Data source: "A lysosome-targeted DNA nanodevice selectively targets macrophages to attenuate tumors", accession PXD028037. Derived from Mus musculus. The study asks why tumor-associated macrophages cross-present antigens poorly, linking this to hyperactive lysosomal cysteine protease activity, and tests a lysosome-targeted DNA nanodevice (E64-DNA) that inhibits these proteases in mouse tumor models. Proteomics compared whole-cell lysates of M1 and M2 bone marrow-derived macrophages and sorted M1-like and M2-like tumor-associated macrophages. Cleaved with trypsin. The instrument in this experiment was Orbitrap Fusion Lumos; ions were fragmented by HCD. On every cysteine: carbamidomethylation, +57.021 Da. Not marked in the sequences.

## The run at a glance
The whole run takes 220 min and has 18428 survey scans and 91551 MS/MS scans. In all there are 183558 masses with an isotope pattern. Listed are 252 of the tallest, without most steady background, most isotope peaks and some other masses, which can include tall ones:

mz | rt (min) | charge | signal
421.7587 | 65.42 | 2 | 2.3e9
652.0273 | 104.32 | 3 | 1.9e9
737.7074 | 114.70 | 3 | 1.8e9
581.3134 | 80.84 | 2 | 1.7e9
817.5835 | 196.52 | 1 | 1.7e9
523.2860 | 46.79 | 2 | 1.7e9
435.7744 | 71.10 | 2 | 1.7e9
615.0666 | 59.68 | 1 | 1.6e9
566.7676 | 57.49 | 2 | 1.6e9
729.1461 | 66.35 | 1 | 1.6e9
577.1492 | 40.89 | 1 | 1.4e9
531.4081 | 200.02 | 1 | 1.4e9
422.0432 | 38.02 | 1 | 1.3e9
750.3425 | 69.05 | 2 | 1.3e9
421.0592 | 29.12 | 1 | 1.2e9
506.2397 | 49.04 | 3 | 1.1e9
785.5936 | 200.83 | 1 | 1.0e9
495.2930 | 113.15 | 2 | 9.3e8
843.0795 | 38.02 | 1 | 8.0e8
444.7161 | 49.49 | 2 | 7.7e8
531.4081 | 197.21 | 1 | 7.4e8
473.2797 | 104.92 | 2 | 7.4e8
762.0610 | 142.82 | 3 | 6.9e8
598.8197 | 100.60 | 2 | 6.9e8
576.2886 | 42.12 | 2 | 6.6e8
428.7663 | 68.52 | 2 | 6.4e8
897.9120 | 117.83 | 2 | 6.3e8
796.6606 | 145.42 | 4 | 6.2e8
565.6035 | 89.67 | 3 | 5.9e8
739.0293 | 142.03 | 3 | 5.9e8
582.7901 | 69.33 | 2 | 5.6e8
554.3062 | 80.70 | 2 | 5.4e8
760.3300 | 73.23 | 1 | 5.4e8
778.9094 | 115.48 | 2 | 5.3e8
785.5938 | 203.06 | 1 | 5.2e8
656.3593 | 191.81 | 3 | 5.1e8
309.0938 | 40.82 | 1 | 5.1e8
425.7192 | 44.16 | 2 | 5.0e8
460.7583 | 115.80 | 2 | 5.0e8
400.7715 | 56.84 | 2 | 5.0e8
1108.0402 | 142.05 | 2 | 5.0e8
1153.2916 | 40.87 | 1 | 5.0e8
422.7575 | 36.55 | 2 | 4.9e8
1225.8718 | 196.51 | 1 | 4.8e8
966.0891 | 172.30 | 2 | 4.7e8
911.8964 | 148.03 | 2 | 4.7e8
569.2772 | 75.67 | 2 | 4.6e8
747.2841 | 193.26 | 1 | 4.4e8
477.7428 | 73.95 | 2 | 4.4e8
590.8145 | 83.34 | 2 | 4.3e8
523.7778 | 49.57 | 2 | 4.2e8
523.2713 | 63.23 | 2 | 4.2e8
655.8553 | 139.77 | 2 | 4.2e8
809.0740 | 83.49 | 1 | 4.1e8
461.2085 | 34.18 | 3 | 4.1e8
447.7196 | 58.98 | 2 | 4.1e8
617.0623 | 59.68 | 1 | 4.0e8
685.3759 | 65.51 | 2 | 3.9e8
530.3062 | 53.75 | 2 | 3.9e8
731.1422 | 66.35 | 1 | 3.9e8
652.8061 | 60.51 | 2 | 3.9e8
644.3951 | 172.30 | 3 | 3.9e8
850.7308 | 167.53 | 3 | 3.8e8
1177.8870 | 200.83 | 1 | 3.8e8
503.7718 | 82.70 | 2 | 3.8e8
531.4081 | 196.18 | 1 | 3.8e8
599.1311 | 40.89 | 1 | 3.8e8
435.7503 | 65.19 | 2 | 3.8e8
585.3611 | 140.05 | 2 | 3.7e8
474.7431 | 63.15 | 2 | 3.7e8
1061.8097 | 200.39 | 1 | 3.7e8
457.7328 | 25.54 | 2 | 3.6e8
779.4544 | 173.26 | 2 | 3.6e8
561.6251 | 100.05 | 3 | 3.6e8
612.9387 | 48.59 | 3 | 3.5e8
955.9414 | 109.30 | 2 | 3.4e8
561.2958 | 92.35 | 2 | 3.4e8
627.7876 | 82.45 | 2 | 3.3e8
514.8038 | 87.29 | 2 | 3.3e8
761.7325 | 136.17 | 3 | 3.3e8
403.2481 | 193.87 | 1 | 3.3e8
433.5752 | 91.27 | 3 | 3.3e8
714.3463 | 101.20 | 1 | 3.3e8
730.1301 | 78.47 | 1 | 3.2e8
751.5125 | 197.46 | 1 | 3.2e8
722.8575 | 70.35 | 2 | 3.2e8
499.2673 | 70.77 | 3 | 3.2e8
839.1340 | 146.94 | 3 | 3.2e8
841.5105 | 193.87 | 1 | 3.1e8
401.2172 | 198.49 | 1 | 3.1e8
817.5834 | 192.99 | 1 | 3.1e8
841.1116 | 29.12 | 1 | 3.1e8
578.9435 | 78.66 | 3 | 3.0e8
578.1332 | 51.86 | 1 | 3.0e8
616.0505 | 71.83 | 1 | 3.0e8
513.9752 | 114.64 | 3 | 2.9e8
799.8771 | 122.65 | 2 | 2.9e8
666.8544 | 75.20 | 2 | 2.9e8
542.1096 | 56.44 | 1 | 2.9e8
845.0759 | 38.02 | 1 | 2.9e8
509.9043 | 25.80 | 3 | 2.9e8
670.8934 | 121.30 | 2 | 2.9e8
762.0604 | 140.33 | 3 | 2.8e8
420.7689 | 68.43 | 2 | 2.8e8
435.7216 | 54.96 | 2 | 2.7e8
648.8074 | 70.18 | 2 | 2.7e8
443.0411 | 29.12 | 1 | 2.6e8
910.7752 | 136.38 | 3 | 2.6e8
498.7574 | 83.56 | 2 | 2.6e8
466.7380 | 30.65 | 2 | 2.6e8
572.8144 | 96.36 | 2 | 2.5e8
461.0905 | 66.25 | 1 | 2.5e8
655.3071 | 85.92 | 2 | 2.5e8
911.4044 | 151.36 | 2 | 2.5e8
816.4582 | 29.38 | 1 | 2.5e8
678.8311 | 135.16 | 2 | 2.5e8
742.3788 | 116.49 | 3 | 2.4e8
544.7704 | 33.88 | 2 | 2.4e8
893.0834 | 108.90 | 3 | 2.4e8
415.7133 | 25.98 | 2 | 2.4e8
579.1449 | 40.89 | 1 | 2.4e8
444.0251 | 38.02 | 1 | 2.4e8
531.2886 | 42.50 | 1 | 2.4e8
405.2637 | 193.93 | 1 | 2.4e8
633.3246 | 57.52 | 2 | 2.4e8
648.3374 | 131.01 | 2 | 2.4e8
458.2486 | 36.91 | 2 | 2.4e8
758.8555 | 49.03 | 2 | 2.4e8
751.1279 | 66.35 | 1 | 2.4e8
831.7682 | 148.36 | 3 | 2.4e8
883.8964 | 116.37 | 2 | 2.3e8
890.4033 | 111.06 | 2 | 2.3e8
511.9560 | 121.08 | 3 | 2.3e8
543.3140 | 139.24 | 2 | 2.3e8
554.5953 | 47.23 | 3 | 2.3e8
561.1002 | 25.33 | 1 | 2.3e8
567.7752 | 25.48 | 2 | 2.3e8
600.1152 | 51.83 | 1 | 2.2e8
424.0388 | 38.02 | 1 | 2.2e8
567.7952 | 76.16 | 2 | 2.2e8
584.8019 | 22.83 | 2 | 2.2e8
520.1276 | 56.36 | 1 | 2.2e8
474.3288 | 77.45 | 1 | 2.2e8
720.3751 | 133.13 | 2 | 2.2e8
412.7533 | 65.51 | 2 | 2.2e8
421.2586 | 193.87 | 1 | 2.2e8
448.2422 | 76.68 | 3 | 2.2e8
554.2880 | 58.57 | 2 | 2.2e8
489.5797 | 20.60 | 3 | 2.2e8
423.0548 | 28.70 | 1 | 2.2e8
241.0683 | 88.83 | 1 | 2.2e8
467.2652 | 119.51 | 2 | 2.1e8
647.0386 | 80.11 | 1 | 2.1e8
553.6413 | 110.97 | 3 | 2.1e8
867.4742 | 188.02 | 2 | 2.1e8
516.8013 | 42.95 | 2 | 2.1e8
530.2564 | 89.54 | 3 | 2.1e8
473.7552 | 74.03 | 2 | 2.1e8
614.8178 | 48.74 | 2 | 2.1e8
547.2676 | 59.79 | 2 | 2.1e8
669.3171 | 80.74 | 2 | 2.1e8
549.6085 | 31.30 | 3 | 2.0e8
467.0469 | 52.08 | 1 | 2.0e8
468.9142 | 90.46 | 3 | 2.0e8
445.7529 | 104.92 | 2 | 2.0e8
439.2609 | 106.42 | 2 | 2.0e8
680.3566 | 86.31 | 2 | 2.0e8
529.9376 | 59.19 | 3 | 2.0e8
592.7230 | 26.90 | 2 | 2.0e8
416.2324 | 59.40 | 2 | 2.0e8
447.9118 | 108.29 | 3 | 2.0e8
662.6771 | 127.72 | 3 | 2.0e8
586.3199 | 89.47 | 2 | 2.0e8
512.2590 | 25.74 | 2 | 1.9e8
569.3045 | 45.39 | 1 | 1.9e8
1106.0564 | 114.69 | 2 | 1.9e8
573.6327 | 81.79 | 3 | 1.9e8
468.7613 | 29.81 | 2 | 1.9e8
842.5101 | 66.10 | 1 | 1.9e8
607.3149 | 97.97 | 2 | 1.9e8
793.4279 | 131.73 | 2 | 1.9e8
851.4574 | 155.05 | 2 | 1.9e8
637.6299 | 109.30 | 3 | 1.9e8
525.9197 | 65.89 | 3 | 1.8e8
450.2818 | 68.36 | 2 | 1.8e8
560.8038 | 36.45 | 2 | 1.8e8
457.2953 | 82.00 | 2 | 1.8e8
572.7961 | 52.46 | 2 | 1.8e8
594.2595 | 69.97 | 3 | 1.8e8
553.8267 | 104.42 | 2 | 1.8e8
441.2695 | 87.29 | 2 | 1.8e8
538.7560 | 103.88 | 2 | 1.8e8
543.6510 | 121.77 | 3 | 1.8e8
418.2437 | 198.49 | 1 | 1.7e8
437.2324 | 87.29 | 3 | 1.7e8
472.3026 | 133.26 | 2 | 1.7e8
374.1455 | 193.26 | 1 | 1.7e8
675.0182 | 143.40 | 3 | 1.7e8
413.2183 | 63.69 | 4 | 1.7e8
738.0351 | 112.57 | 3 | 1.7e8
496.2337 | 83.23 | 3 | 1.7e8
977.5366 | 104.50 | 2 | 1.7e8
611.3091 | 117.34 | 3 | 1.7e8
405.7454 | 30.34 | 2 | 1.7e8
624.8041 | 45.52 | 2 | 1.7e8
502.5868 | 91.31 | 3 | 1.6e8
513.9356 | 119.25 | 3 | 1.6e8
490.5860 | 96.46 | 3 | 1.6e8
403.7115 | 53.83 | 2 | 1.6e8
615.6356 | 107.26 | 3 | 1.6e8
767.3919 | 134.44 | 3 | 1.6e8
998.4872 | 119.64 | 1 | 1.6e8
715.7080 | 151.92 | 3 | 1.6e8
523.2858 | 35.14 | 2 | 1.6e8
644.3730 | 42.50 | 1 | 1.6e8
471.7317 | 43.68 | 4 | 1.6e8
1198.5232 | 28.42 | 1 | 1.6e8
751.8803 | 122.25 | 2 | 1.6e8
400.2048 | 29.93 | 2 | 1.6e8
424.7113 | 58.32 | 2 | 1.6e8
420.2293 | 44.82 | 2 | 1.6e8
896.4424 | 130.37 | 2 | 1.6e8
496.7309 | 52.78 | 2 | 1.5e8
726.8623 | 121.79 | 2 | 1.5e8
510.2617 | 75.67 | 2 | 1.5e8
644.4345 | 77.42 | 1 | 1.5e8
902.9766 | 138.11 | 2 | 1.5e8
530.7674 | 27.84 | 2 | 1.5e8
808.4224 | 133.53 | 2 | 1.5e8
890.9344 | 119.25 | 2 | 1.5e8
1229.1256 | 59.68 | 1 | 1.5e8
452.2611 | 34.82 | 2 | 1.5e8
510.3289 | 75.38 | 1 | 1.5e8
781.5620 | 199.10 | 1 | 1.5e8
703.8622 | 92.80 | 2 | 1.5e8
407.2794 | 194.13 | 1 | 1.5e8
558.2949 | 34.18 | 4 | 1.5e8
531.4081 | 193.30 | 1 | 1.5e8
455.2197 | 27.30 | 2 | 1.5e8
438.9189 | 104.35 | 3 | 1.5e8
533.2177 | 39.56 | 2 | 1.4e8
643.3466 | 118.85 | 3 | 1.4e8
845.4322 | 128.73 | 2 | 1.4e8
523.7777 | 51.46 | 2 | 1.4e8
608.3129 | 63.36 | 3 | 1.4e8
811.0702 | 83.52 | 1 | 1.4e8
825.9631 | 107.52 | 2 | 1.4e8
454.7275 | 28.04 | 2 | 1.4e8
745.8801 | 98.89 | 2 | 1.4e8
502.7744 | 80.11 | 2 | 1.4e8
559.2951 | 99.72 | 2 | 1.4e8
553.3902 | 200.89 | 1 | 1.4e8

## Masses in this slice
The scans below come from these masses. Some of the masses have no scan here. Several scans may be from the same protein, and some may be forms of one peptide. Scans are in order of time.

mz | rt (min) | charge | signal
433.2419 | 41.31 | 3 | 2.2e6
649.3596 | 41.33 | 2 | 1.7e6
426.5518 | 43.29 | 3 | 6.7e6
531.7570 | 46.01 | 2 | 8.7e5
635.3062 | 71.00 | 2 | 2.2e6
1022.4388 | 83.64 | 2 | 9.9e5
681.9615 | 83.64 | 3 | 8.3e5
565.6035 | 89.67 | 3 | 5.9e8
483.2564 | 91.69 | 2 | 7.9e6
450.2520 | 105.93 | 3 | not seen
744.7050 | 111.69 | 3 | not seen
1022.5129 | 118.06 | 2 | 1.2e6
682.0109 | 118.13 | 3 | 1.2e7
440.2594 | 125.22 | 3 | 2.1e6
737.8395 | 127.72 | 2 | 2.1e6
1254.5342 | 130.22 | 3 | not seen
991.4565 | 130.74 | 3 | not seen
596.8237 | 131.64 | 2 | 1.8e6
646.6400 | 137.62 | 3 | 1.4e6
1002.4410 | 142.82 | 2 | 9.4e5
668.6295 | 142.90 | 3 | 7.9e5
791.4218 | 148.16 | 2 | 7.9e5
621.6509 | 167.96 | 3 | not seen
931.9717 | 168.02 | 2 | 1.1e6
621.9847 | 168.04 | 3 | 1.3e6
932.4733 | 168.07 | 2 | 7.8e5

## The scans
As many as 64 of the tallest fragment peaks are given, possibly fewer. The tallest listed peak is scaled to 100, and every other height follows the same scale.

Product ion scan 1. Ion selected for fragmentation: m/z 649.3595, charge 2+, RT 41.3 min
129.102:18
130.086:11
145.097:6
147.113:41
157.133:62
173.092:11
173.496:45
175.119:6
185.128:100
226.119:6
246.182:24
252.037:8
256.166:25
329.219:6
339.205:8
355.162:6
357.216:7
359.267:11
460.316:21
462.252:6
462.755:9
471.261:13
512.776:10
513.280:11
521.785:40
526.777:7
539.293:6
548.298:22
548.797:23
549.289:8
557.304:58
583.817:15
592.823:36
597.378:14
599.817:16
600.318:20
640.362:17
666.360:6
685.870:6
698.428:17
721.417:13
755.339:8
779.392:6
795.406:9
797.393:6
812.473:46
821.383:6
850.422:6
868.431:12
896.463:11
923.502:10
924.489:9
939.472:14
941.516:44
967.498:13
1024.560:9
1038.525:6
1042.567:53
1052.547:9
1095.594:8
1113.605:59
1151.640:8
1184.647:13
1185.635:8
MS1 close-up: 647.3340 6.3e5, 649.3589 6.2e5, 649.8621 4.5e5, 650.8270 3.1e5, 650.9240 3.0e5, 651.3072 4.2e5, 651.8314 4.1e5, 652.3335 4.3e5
Top hit: LAATENTHTLVK (confidence 99%)
Source protein: TNFAIP3 interacting protein 3 (Tnip3, A0A1D5RMN0)
Peak annotations: y1 (147.113), y2 (246.182), y3 (359.267), y4 (460.316), y5 (597.378), y6 (698.428), y7 (812.473), y8 (941.516), y8++ (471.261), y9 (1042.567), y9++ (521.785), y10 (1113.605), y10++ (557.304), y11 (1184.647), y11++ (592.823), b2 (185.128), b3 (256.166), b4 (357.216), b9 (939.472), b10 (1052.547), b10++ (526.777), y1-H2O (129.102), y1-NH3 (130.086), y8-H2O (923.502), y8-NH3 (924.489), y8-H2O++ (462.252), y9-H2O (1024.560), y9-H2O++ (512.776), y9-NH3++ (513.280), y10-H2O (1095.594), y10-H2O++ (548.298), y10-NH3++ (548.797), y11-H2O++ (583.817), b4-H2O (339.205), b8-NH3 (821.383), a2 (157.133), a4 (329.219), precursor-H2O++ (640.362), internal AT-CO (145.097), internal AT (173.092)

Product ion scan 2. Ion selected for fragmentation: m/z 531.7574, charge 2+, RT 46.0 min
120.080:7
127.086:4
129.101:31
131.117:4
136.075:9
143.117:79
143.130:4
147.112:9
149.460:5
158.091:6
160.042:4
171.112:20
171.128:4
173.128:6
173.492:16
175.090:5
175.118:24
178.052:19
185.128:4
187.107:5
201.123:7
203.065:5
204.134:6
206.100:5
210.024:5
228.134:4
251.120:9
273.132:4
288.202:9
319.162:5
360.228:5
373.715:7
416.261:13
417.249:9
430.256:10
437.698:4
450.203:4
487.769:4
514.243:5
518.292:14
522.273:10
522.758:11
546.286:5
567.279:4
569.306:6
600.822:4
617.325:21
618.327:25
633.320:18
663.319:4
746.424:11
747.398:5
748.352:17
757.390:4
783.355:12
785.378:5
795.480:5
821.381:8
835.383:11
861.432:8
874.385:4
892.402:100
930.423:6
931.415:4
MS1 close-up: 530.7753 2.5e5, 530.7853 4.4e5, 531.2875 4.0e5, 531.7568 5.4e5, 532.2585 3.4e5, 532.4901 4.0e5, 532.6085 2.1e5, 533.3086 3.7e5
Top hit: GIGSDDTELR (confidence 99%)
Source protein: Protein CASP (Cux1, P70403)
Peak annotations: y1 (175.118), y2 (288.202), y3 (417.249), y4 (518.292), y5 (633.320), y6 (748.352), y7 (835.383), y8 (892.402), b2 (171.112), b3 (228.134), y1-NH3 (158.091), y8-H2O (874.385), y8-H2O++ (437.698), a2 (143.117), precursor-H2O++ (522.758), internal SD (203.065)

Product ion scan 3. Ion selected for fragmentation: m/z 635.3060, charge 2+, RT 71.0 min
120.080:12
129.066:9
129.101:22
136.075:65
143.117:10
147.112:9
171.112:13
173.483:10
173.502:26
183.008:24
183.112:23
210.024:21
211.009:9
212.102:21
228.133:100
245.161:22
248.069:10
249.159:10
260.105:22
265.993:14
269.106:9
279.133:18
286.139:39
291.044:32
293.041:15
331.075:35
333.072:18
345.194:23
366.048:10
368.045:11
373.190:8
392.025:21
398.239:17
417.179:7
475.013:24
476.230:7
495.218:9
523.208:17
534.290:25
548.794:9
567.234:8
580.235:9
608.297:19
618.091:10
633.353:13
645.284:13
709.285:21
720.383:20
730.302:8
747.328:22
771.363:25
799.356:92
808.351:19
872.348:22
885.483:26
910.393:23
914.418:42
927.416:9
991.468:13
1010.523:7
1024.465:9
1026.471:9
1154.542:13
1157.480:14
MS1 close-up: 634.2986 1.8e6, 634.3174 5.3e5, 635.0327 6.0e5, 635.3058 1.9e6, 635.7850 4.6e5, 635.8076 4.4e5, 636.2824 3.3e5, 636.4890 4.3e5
Top hit: GAVQPQCHLYP (confidence 99%)
Source protein: Acyloxyacyl hydrolase (Aoah, O35298)
Peak annotations: y2 (279.133), y7 (914.418), b2 (129.066), b3 (228.133), b9 (991.468), b10 (1154.542), internal PQCH (523.208), internal PQCHLY (799.356), imm Y (136.075)

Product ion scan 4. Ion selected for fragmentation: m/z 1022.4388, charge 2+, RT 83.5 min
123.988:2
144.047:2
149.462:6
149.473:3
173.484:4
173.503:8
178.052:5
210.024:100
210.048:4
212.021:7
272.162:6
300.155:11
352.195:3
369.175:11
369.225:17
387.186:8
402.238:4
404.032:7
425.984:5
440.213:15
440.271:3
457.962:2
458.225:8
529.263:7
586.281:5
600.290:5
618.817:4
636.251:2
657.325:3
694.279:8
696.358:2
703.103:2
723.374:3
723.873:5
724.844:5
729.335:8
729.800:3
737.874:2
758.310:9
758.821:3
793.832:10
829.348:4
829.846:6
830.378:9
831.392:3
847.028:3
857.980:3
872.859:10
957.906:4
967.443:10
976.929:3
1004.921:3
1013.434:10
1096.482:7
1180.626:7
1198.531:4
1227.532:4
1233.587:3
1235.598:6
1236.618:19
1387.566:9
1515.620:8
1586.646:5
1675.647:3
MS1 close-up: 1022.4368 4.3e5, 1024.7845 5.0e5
Top hit: [Acetyl]-SGLSAAGACMEHTECAPPR (confidence 99%)
Source protein: TNFAIP3 interacting protein 3 (Tnip3, A0A1D5RMN0)
Peak annotations: y3 (369.225), y5 (600.290), y6 (729.335), y7 (830.378), y8 (967.443), y9 (1096.482), y10 (1227.532), y11 (1387.566), y11++ (694.279), y12++ (729.800), y13 (1515.620), y13++ (758.310), y14 (1586.646), y14++ (793.832), y15++ (829.348), y16++ (872.859), y18++ (957.906), b3 (300.155), b4 (387.186), b5 (458.225), b6 (529.263), b7 (586.281), b8 (657.325), b16 (1675.647), y3-NH3 (352.195), b4-H2O (369.175), b5-H2O (440.213), a3 (272.162), precursor-H2O++ (1013.434), y15++ 13C (829.846)

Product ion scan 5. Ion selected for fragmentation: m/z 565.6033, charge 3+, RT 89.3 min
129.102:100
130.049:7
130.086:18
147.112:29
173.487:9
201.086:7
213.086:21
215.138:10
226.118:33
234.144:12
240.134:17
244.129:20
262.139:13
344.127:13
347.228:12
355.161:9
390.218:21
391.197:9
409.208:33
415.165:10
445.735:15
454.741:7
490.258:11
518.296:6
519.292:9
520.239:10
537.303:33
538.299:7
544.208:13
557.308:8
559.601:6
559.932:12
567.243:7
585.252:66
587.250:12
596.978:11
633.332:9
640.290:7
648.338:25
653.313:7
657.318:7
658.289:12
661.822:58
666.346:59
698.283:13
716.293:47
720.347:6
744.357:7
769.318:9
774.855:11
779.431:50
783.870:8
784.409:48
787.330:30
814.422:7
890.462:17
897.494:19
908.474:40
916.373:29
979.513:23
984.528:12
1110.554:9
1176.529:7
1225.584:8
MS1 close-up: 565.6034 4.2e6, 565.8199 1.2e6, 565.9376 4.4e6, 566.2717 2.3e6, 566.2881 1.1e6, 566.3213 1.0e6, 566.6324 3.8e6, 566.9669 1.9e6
Top hit: DKEPDVLFVGDSM[Oxidation]VQ (confidence 30%); or other (confidence 70%)
Source protein: Platelet-activating factor acetylhydrolase IB subunit alpha2 (Pafah1b2, Q61206), if the peptide is right
Peak annotations: y10 (1110.554), y11 (1225.584), b2 (244.129), b5 (585.252), b14++ (774.855), y1-NH3 (130.049), b2-H2O (226.118), b3-H2O (355.161), b5-H2O (567.243), precursor-H2O+++ (559.601), precursor-NH3+++ (559.932)

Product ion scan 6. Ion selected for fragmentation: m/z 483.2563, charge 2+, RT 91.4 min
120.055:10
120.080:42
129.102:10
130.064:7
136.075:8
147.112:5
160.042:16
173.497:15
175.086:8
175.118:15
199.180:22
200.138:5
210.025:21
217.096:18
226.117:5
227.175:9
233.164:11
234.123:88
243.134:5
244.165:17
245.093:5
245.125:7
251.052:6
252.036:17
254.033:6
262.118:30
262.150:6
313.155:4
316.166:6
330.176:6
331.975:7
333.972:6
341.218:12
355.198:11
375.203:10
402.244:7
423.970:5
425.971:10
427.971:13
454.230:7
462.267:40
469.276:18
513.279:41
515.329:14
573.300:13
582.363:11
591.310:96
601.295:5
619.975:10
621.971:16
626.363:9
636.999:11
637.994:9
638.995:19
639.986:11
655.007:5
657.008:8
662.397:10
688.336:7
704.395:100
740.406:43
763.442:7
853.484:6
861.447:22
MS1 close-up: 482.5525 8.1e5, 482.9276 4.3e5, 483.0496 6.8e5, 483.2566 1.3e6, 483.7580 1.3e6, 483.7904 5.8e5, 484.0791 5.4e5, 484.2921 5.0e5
Top hit: NFIESLSR (confidence 99%)
Source protein: Acyloxyacyl hydrolase (Aoah, O35298)
Peak annotations: y1 (175.118), y2 (262.150), y4 (462.267), y5 (591.310), y6 (704.395), b2 (262.118), b3 (375.203), y2-NH3 (245.125), y5-H2O (573.300), b2-NH3 (245.093), a2 (234.123), internal IE (243.134), imm F (120.080)
Looks chimeric with: SDTFINLR, 2+, precursor 483.26. Ions: y3 (402.244), y4 (515.329), y5 (662.397), y6 (763.442)

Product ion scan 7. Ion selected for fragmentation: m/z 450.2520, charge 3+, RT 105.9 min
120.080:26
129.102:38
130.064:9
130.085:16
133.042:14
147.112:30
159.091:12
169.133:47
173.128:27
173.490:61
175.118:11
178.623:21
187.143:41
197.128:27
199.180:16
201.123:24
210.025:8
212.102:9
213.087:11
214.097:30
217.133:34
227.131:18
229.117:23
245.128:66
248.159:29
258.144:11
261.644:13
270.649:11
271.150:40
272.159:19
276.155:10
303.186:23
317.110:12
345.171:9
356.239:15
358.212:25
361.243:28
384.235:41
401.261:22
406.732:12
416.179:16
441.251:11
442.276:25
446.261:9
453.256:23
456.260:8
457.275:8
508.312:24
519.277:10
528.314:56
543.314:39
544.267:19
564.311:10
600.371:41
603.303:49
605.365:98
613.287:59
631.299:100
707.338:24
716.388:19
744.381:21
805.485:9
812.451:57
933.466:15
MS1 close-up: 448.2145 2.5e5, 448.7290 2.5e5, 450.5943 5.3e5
Top hit: RNICSLPFLTK (confidence 99%)
Source protein: Acyloxyacyl hydrolase (Aoah, O35298)
Peak annotations: y1 (147.112), y2 (248.159), y3 (361.243), y4 (508.312), y5 (605.365), y5++ (303.186), y7 (805.485), b2 (271.150), b3 (384.235), b4 (544.267), b5 (631.299), b6 (744.381), y1-H2O (129.102), y1-NH3 (130.085), b5-H2O (613.287), a3 (356.239), a5 (603.303), a6 (716.388), internal LPF (358.212), imm F (120.080), imm C(cam) (133.042)

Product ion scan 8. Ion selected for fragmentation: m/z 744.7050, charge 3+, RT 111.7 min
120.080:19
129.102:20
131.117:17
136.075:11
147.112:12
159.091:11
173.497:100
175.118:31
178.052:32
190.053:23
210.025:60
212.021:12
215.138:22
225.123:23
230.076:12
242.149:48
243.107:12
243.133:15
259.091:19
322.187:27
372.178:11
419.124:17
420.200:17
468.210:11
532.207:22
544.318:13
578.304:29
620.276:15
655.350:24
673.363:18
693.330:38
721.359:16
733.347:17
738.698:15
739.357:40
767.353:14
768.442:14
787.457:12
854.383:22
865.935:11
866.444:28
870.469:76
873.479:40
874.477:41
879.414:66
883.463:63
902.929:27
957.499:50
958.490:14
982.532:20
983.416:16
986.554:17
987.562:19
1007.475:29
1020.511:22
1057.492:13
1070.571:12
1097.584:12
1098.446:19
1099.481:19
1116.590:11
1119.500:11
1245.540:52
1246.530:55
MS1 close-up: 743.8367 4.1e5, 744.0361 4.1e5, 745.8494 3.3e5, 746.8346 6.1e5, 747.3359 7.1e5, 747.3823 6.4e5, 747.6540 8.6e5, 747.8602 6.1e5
Top hit: QRQELLDVNQQWDQQFR as its M+1 isotope (confidence 99%)
Source protein: TNFAIP3 interacting protein 3 (Tnip3, A0A1D5RMN0)
Peak annotations: y1 (175.118), y2 (322.187), y4 (578.304), y5 (693.330), y6 (879.414), y7 (1007.475), b5 (655.350), b6 (768.442), b7 (883.463), b8 (982.532), b7-NH3 (866.444), precursor-NH3+++ (738.698), imm F (120.080), imm W (159.091)

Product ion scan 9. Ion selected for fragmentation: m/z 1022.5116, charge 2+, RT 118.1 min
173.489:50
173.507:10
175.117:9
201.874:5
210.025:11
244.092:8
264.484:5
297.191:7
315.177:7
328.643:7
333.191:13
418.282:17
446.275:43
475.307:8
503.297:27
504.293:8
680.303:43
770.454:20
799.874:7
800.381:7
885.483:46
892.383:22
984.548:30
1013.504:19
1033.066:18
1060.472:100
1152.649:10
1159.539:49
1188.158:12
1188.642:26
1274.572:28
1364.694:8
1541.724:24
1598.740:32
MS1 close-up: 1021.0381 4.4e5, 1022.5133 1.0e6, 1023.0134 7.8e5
Top hit: KGFIGPGIDVPAPDMSTGER (confidence 90%)
Source protein: Glutamate dehydrogenase 1, mitochondrial (Glud1, P26443)
Peak annotations: y1 (175.117), y6 (680.303), y8 (892.383), y10 (1060.472), y11 (1159.539), y12 (1274.572), y15 (1541.724), y16 (1598.740), y16++ (799.874), b3 (333.191), b4 (446.275), b5 (503.297), b8 (770.454), b9 (885.483), b10 (984.548), b12 (1152.649), b3-H2O (315.177), a4 (418.282), precursor-H2O++ (1013.504), y16++ 13C (800.381)

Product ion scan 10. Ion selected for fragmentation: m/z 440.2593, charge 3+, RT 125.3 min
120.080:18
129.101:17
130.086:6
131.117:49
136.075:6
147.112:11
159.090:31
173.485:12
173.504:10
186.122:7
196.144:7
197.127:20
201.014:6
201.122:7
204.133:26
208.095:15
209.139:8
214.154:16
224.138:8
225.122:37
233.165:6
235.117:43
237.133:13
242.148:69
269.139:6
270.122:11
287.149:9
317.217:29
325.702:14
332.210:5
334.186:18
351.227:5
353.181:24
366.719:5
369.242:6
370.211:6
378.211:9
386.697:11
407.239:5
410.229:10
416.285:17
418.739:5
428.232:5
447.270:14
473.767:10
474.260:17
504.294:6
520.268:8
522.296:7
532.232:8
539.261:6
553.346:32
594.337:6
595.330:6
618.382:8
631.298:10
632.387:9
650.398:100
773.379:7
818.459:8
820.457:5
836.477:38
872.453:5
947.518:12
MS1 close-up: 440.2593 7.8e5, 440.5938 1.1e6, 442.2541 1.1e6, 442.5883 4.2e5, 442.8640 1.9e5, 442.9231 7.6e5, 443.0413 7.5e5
Top hit: IQLQWPHVLGK (confidence 99%)
Source protein: Acyloxyacyl hydrolase (Aoah, O35298)
Peak annotations: y1 (147.112), y2 (204.133), y3 (317.217), y4 (416.285), y5 (553.346), y6 (650.398), y6++ (325.702), y7 (836.477), y7++ (418.739), b2 (242.148), y1-H2O (129.101), y1-NH3 (130.086), y2-H2O (186.122), y7-NH3++ (410.229), y8-NH3 (947.518), y8-NH3++ (474.260), b2-H2O (224.138), b2-NH3 (225.122), a2 (214.154), internal HV-CO (209.139), internal PH (235.117), internal HV (237.133), internal PHV (334.186), internal HVLG (407.239), internal PHVL (447.270), internal PHVLG (504.294), internal WPHV (520.268), imm W (159.090)

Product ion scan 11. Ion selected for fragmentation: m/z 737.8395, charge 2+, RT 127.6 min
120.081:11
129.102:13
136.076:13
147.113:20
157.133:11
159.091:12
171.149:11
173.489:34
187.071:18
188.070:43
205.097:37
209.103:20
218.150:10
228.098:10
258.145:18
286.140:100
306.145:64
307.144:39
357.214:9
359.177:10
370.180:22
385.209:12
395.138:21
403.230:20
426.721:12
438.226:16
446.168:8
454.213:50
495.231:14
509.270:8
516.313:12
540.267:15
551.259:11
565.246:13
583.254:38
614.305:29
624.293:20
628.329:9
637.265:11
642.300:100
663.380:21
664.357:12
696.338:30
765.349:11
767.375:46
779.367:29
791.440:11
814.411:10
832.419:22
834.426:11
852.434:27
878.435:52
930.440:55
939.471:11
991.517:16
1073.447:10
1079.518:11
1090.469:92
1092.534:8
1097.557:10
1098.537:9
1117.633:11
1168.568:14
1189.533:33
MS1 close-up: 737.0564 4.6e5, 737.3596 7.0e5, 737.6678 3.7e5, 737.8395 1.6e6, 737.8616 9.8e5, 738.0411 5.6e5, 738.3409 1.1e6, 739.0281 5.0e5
Top hit: ADVVCYALEFCK (confidence 99%)
Source protein: Acyloxyacyl hydrolase (Aoah, O35298)
Peak annotations: y1 (147.113), y2 (307.144), y3 (454.213), y4 (583.254), y5 (696.338), y6 (767.375), y7 (930.440), y8 (1090.469), y9 (1189.533), b2 (187.071), b3 (286.140), b4 (385.209), y1-H2O (129.102), y4-H2O (565.246), y8-NH3 (1073.447), a3 (258.145), a4 (357.214), internal VVC (359.177), internal CYA (395.138), imm F (120.081), imm Y (136.076)

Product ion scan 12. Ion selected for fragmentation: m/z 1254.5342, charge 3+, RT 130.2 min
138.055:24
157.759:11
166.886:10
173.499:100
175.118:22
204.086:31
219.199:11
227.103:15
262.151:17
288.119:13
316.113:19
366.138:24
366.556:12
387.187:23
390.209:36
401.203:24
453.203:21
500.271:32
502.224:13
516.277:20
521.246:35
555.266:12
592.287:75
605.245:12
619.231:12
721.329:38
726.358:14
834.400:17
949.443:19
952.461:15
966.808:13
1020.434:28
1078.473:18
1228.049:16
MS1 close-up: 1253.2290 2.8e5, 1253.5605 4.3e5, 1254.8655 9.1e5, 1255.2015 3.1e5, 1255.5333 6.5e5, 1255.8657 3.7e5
Top hit: VTDALPEPEPAGAMAASEEGEEEEDEEDLEAMQSR (confidence 90%)
Source protein: Charged multivesicular body protein 3 (Chmp3, Q9CQ10)
Peak annotations: y1 (175.118), y2 (262.151), y3 (390.209), y4 (521.246), y5 (592.287), y6 (721.329), y8 (949.443), y9 (1078.473), b4 (387.187), b5 (500.271), b9 (952.461), internal PE (227.103), internal TDA (288.119), internal EEG (316.113), internal TDAL (401.203)

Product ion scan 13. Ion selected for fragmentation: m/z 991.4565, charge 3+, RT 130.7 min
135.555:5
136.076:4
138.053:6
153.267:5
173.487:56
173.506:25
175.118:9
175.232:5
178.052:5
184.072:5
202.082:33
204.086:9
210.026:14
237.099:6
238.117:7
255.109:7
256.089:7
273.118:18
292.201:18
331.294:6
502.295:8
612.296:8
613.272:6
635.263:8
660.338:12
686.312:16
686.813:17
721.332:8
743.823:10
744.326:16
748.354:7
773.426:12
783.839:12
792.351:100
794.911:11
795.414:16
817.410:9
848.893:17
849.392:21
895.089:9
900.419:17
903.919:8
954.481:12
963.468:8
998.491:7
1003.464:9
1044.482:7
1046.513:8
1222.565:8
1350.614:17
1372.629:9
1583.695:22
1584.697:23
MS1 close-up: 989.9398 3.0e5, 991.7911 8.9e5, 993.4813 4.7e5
Top hit: NSAPSALNEYEVLPN[Deamidated]GCEAHWEVVER as its M+1 isotope (confidence 90%)
Source protein: TBC1 domain family member 13 (Tbc1d13, Q8R3D1)
Peak annotations: y1 (175.118), y4 (502.295), y6 (817.410), y7 (954.481), y11++ (686.312), y12++ (743.823), y13 (1583.695), y13++ (792.351), y14++ (848.893), y17++ (1044.482), y20++ (1222.565), y23+++ (900.419), b2 (202.082), b3 (273.118), y13-NH3++ (783.839), b2-H2O (184.072), b3-H2O (255.109), b3-NH3 (256.089), internal PSALNE (612.296), imm Y (136.076), y11++ 13C (686.813), y12++ 13C (744.326), y14++ 13C (849.392), y13 13C (1584.697)

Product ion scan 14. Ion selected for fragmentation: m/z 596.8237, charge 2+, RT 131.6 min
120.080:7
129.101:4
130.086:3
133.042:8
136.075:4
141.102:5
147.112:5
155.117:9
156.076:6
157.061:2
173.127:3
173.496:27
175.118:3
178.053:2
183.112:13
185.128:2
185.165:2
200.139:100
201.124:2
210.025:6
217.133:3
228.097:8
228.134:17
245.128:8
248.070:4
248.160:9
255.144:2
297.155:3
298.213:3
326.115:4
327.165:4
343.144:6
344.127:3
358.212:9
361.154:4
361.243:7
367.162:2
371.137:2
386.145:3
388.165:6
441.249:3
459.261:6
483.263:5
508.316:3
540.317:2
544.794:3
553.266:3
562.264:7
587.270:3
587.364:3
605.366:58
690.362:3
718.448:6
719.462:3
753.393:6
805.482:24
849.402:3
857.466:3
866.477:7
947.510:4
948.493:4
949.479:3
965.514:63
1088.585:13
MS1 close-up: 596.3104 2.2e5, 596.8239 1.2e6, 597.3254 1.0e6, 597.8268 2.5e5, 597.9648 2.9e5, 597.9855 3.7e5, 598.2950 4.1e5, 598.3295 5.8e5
Compared with scan 7, this peptide measures about 156.10 Da lighter. Shared peaks include scan 7's y1, y2, y3, y4, y5 and y7. Moved by the same mass: that scan's b3 to 228.134 (b2 here), b4 to 388.165 (b3 here).
Top hit: NICSLPFLTK (confidence 99%)
Source protein: Acyloxyacyl hydrolase (Aoah, O35298)
Peak annotations: y1 (147.112), y2 (248.160), y3 (361.243), y4 (508.316), y5 (605.366), y6 (718.448), y7 (805.482), y8 (965.514), y8++ (483.263), b2 (228.134), b3 (388.165), y1-H2O (129.101), y1-NH3 (130.086), y5-H2O (587.364), y8-H2O (947.510), y8-NH3 (948.493), b3-NH3 (371.137), a2 (200.139), internal SL-CO (173.127), internal SL-H2O (183.112), internal SL (201.124), internal PF-CO (217.133), internal PF (245.128), internal CS (248.070), internal ICS-H2O (343.144), internal LPF (358.212), internal ICS (361.154), internal PFLT (459.261), imm F (120.080), imm C(cam) (133.042)

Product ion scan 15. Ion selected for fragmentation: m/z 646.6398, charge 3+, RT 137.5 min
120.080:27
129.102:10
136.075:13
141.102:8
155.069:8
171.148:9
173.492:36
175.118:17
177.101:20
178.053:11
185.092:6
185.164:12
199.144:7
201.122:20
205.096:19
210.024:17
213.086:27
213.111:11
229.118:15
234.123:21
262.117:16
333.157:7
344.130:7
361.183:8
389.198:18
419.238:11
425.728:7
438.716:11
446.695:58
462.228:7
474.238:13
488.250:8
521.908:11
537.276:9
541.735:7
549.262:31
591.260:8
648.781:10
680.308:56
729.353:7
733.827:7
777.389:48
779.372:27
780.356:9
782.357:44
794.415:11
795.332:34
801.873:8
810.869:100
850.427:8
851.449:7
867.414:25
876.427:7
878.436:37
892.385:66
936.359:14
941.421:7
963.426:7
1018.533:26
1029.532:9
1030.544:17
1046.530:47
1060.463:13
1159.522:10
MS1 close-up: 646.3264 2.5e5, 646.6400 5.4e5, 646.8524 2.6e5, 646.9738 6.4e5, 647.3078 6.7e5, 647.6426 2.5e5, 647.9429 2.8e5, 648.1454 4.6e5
Compared with scan 9, this peptide measures about 106.11 Da lighter. The peaks in common include that scan's y1, y6, y8, y10 and y11. Moved by the same mass: scan 9's b9 to 779.372 (b8 here), b10 to 878.436 (b9 here), b12 to 1046.530 (b11 here).
Top hit: GFIGPGIDVPAPDMSTGER plus a sodium ion in place of a proton (+21.982 Da), site not determined (confidence 90%)
Source protein: Glutamate dehydrogenase 1, mitochondrial (Glud1, P26443)
Peak annotations: y1 (175.118), y3 (361.183), y4 (462.228), y5 (549.262), y6 (680.308), y7 (795.332), y8 (892.385), y8++ (446.695), y9 (963.426), y10 (1060.463), y11 (1159.522), y12++ (648.781), y14++ (733.827), y15++ (782.357), y16++ (810.869), y17++ (867.414), b2 (205.096), b8 (779.372), b9 (878.436), b11 (1046.530), y16-H2O++ (801.873), a2 (177.101), a11 (1018.533), internal PD-CO (185.092), internal PD (213.086), imm F (120.080)

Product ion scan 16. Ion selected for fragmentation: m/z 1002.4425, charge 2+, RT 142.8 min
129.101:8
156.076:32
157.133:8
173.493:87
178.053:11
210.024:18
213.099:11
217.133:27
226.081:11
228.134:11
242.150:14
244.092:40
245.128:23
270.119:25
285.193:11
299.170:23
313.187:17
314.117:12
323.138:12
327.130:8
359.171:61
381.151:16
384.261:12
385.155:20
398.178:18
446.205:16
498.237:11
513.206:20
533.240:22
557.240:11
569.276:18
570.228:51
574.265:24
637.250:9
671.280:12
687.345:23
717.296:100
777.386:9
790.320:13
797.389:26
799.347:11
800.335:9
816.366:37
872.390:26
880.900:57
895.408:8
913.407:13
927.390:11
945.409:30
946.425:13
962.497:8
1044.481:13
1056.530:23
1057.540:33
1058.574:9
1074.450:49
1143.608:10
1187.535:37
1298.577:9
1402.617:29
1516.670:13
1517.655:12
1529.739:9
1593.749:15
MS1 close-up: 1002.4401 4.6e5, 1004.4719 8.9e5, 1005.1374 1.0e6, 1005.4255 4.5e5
Top hit: ENPFNSQIEEVFGDQGGH (confidence 99%)
Source protein: Acyloxyacyl hydrolase (Aoah, O35298)
Peak annotations: y1 (156.076), y2 (213.099), y3 (270.119), y4 (398.178), y5 (513.206), y6 (570.228), y7 (717.296), y8 (816.366), y9 (945.409), y10 (1074.450), y11 (1187.535), y13 (1402.617), y14 (1516.670), y16++ (880.900), b2 (244.092), y4-NH3 (381.151), y9-H2O (927.390), y12-NH3 (1298.577), y16-NH3++ (872.390), b2-H2O (226.081), b3-H2O (323.138), b6-H2O (671.280), b7-H2O (799.347), b8-NH3 (913.407), internal PF-CO (217.133), internal QI (242.150), internal PF (245.128), internal NPF (359.171), internal PFNS (446.205), internal PFNSQ (574.265), internal PFNSQI (687.345)

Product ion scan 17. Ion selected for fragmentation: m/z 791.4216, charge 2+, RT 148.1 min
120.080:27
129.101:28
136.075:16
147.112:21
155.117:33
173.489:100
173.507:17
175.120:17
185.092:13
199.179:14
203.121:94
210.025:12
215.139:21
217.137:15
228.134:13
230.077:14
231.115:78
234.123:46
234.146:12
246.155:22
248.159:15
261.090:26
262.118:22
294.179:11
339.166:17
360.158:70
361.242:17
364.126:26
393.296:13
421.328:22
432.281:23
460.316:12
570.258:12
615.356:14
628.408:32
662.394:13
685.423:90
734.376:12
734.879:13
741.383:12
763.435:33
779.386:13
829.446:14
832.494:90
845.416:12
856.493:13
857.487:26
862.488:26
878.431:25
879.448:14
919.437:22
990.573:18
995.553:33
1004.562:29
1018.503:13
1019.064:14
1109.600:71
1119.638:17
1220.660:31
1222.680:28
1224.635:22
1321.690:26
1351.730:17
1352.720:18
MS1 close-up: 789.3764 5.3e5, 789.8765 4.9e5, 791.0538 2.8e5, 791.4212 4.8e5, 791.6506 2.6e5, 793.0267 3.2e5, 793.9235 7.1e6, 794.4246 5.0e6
Top hit: VMEINYFGPVALTK (confidence 99%)
Source protein: Dehydrogenase/reductase SDR family member 7B (Dhrs7b, Q99J47)
Peak annotations: y1 (147.112), y2 (248.159), y3 (361.242), y4 (432.281), y6 (628.408), y7 (685.423), y8 (832.494), y9 (995.553), y10 (1109.600), y11 (1222.680), y12 (1351.730), b2 (231.115), b3 (360.158), y1-H2O (129.101), b5-NH3 (570.258), a2 (203.121), internal LT (215.139), internal IN (228.134), internal ME (261.090), imm F (120.080), imm Y (136.075)

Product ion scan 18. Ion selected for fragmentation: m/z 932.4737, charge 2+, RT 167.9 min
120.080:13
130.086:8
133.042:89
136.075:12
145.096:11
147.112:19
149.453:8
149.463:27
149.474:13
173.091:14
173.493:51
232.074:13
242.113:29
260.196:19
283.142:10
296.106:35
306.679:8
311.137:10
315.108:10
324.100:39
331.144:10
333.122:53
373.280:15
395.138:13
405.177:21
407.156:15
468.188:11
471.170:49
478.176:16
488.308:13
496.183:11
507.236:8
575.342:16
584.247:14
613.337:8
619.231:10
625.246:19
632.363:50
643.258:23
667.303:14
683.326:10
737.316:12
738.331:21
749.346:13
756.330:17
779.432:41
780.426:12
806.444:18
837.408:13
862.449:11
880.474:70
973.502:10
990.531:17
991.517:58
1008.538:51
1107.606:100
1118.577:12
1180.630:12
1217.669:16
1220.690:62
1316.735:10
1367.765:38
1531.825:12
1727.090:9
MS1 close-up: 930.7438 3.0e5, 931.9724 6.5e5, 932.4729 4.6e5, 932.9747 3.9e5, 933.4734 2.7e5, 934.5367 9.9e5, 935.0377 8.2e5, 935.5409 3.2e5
Top hit: TACYFLVQTFGSDIIK as its M+1 isotope (confidence 99%)
Source protein: Acyloxyacyl hydrolase (Aoah, O35298)
Peak annotations: y1 (147.112), y2 (260.196), y3 (373.280), y4 (488.308), y5 (575.342), y6 (632.363), y7 (779.432), y8 (880.474), y9 (1008.538), y10 (1107.606), y11 (1220.690), y12 (1367.765), b2 (173.091), b3 (333.122), b4 (496.183), b5 (643.258), b6 (756.330), y1-NH3 (130.086), y9-H2O (990.531), y9-NH3 (991.517), b3-H2O (315.108), b4-H2O (478.176), b5-H2O (625.246), b6-H2O (738.331), b7-H2O (837.408), a2 (145.096), a4 (468.188), internal AC (232.074), internal YF-CO (283.142), internal CY-CO (296.106), internal YF (311.137), internal CY (324.100), internal ACY (395.138), internal FGSD (407.156), internal CYF (471.170), imm F (120.080), imm C(cam) (133.042), imm Y (136.075)

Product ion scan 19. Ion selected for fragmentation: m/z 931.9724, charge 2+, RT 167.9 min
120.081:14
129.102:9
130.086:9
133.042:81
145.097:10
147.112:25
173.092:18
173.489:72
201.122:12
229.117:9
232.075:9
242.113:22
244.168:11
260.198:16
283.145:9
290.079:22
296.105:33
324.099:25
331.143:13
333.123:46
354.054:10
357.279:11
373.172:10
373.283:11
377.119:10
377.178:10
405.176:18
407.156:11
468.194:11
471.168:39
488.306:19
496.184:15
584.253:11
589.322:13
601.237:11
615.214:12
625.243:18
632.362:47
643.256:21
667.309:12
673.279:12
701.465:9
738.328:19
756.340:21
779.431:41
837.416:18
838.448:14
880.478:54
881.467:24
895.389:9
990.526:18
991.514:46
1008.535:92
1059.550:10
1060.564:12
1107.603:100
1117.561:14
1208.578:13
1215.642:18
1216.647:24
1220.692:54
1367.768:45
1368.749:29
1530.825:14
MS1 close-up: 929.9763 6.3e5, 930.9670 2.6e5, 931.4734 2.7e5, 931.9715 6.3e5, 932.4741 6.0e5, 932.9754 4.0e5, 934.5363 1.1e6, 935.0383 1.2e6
Top hit: TACYFLVQTFGSDIIK (confidence 99%)
Source protein: Acyloxyacyl hydrolase (Aoah, O35298)
Peak annotations: y1 (147.112), y2 (260.198), y3 (373.283), y4 (488.306), y6 (632.362), y7 (779.431), y8 (880.478), y9 (1008.535), y10 (1107.603), y11 (1220.692), y12 (1367.768), y13 (1530.825), b2 (173.092), b3 (333.123), b4 (496.184), b5 (643.256), b6 (756.340), y1-H2O (129.102), y1-NH3 (130.086), y9-H2O (990.526), y9-NH3 (991.514), y14-NH3++ (837.416), b5-H2O (625.243), b6-H2O (738.328), a2 (145.097), a4 (468.194), internal DI-CO (201.122), internal DI (229.117), internal AC (232.075), internal CY-CO (296.105), internal CY (324.099), internal GSDI (373.172), internal FGSD (407.156), internal CYF (471.168), internal CYFL (584.253), imm F (120.081), imm C(cam) (133.042)

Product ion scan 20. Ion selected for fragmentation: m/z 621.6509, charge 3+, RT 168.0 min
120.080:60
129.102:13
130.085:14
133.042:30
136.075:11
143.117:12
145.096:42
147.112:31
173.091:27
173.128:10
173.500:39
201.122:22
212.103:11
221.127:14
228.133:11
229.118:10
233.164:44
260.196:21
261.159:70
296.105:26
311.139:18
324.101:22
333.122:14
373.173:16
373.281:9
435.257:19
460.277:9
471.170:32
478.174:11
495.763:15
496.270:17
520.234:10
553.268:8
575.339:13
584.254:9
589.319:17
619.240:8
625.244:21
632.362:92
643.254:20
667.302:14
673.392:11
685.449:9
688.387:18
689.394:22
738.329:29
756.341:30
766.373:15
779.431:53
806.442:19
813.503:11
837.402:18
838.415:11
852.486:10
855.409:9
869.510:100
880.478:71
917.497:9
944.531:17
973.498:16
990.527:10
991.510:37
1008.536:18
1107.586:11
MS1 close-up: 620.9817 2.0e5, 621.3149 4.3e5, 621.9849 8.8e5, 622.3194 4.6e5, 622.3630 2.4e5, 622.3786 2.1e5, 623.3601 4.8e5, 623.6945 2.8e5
The same neutral mass as scan 19, in a different charge state and at about the same time. Recurring here: that scan's b6, y1, y2, y3, y6, y7, y8 and y9.
Top hit: TACYFLVQTFGSDIIK (confidence 99%)
Source protein: Acyloxyacyl hydrolase (Aoah, O35298)
Peak annotations: y1 (147.112), y2 (260.196), y3 (373.281), y5 (575.339), y6 (632.362), y7 (779.431), y8 (880.478), y9 (1008.536), b2 (173.091), b3 (333.122), b5 (643.254), b6 (756.341), b7 (855.409), y1-H2O (129.102), y1-NH3 (130.085), y9-H2O (990.527), y9-NH3 (991.510), y9-H2O++ (495.763), b4-H2O (478.174), b5-H2O (625.244), b6-H2O (738.329), b7-H2O (837.402), a2 (145.096), internal DI-CO (201.122), internal VQ (228.133), internal DI (229.118), internal FL-CO (233.164), internal FL (261.159), internal CY-CO (296.105), internal YF (311.139), internal CY (324.101), internal GSDI (373.173), internal CYF (471.170), internal CYFL (584.254), imm F (120.080), imm C(cam) (133.042), imm Y (136.075)

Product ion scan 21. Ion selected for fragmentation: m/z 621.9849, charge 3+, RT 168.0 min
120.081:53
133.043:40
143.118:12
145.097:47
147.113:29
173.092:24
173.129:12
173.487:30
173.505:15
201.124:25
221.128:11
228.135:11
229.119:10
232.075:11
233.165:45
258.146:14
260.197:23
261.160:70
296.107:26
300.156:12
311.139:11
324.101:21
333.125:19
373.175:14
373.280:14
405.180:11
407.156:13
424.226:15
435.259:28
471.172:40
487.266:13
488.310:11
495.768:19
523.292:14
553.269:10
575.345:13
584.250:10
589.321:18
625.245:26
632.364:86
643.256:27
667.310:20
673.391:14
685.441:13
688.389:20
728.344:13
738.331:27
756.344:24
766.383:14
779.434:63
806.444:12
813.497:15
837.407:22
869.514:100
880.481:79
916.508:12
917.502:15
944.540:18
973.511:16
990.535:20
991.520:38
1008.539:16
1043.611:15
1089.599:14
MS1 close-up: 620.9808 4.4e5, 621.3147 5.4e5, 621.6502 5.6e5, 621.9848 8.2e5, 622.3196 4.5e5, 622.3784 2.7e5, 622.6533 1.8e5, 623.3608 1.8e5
Top hit: TACYFLVQTFGSDIIK as its M+1 isotope (confidence 99%)
Source protein: Acyloxyacyl hydrolase (Aoah, O35298)
Peak annotations: y1 (147.113), y2 (260.197), y3 (373.280), y4 (488.310), y5 (575.345), y6 (632.364), y7 (779.434), y8 (880.481), y9 (1008.539), b2 (173.092), b3 (333.125), b5 (643.256), b6 (756.344), y9-H2O (990.535), y9-NH3 (991.520), y9-H2O++ (495.768), y10-H2O (1089.599), b5-H2O (625.245), b6-H2O (738.331), b7-H2O (837.407), a2 (145.097), a6 (728.344), internal DI-CO (201.124), internal VQ (228.135), internal DI (229.119), internal AC (232.075), internal FL-CO (233.165), internal FL (261.160), internal CY-CO (296.107), internal YF (311.139), internal CY (324.101), internal GSDI (373.175), internal FGSD (407.156), internal YFL (424.226), internal CYF (471.172), internal YFLV (523.292), imm F (120.081), imm C(cam) (133.043)

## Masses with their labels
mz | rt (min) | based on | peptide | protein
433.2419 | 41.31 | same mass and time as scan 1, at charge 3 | LAATENTHTLVK | Tnip3
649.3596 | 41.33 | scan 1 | LAATENTHTLVK | Tnip3
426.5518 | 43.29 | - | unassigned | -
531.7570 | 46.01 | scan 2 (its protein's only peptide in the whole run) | GIGSDDTELR | Cux1 (rests on one peptide)
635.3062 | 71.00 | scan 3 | GAVQPQCHLYP | Aoah
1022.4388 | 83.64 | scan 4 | [Acetyl]-SGLSAAGACMEHTECAPPR | Tnip3
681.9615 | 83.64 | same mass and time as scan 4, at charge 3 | [Acetyl]-SGLSAAGACMEHTECAPPR | Tnip3
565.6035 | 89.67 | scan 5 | DKEPDVLFVGDSM[Oxidation]VQ (only a guess) | Pafah1b2, if the peptide is right
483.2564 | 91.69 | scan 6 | NFIESLSR | Aoah
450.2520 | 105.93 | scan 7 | RNICSLPFLTK | Aoah
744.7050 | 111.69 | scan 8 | QRQELLDVNQQWDQQFR as its M+1 isotope | Tnip3
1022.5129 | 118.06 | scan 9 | KGFIGPGIDVPAPDMSTGER | Glud1
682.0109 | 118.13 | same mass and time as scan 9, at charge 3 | KGFIGPGIDVPAPDMSTGER | Glud1
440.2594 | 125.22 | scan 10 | IQLQWPHVLGK | Aoah
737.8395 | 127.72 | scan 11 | ADVVCYALEFCK | Aoah
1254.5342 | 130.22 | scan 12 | VTDALPEPEPAGAMAASEEGEEEEDEEDLEAMQSR | Chmp3
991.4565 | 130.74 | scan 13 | NSAPSALNEYEVLPN[Deamidated]GCEAHWEVVER as its M+1 isotope | Tbc1d13
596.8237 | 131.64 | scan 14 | NICSLPFLTK | Aoah
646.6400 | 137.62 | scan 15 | GFIGPGIDVPAPDMSTGER, carrying a sodium ion in place of a proton (+21.982 Da) at an undetermined site | Glud1
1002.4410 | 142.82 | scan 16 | ENPFNSQIEEVFGDQGGH | Aoah
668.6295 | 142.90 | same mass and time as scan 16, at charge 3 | ENPFNSQIEEVFGDQGGH | Aoah
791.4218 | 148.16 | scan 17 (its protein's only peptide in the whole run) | VMEINYFGPVALTK | Dhrs7b (rests on one peptide)
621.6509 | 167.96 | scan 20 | TACYFLVQTFGSDIIK | Aoah
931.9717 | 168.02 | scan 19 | TACYFLVQTFGSDIIK | Aoah
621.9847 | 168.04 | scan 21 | TACYFLVQTFGSDIIK as its M+1 isotope | Aoah
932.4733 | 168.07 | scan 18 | TACYFLVQTFGSDIIK as its M+1 isotope | Aoah

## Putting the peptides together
- Scans 1, 4 and 8: 3 peptides of TNFAIP3 interacting protein 3 (Tnip3, A0A1D5RMN0). These scans cover residues 73-91, 109-125 and 142-153 of its 279 residues.
- Scans 3, 6, 7, 10, 11, 14, 16, 18, 19, 20 and 21: 8 peptides of Acyloxyacyl hydrolase (Aoah, O35298). These scans cover residues 80-95, 103-114, 116-126, 156-166, 348-355 and 546-574 of its 574 residues.
- Scans 9 and 15: 2 peptides of Glutamate dehydrogenase 1, mitochondrial (Glud1, P26443). These scans cover residues 212-231 of its 558 residues.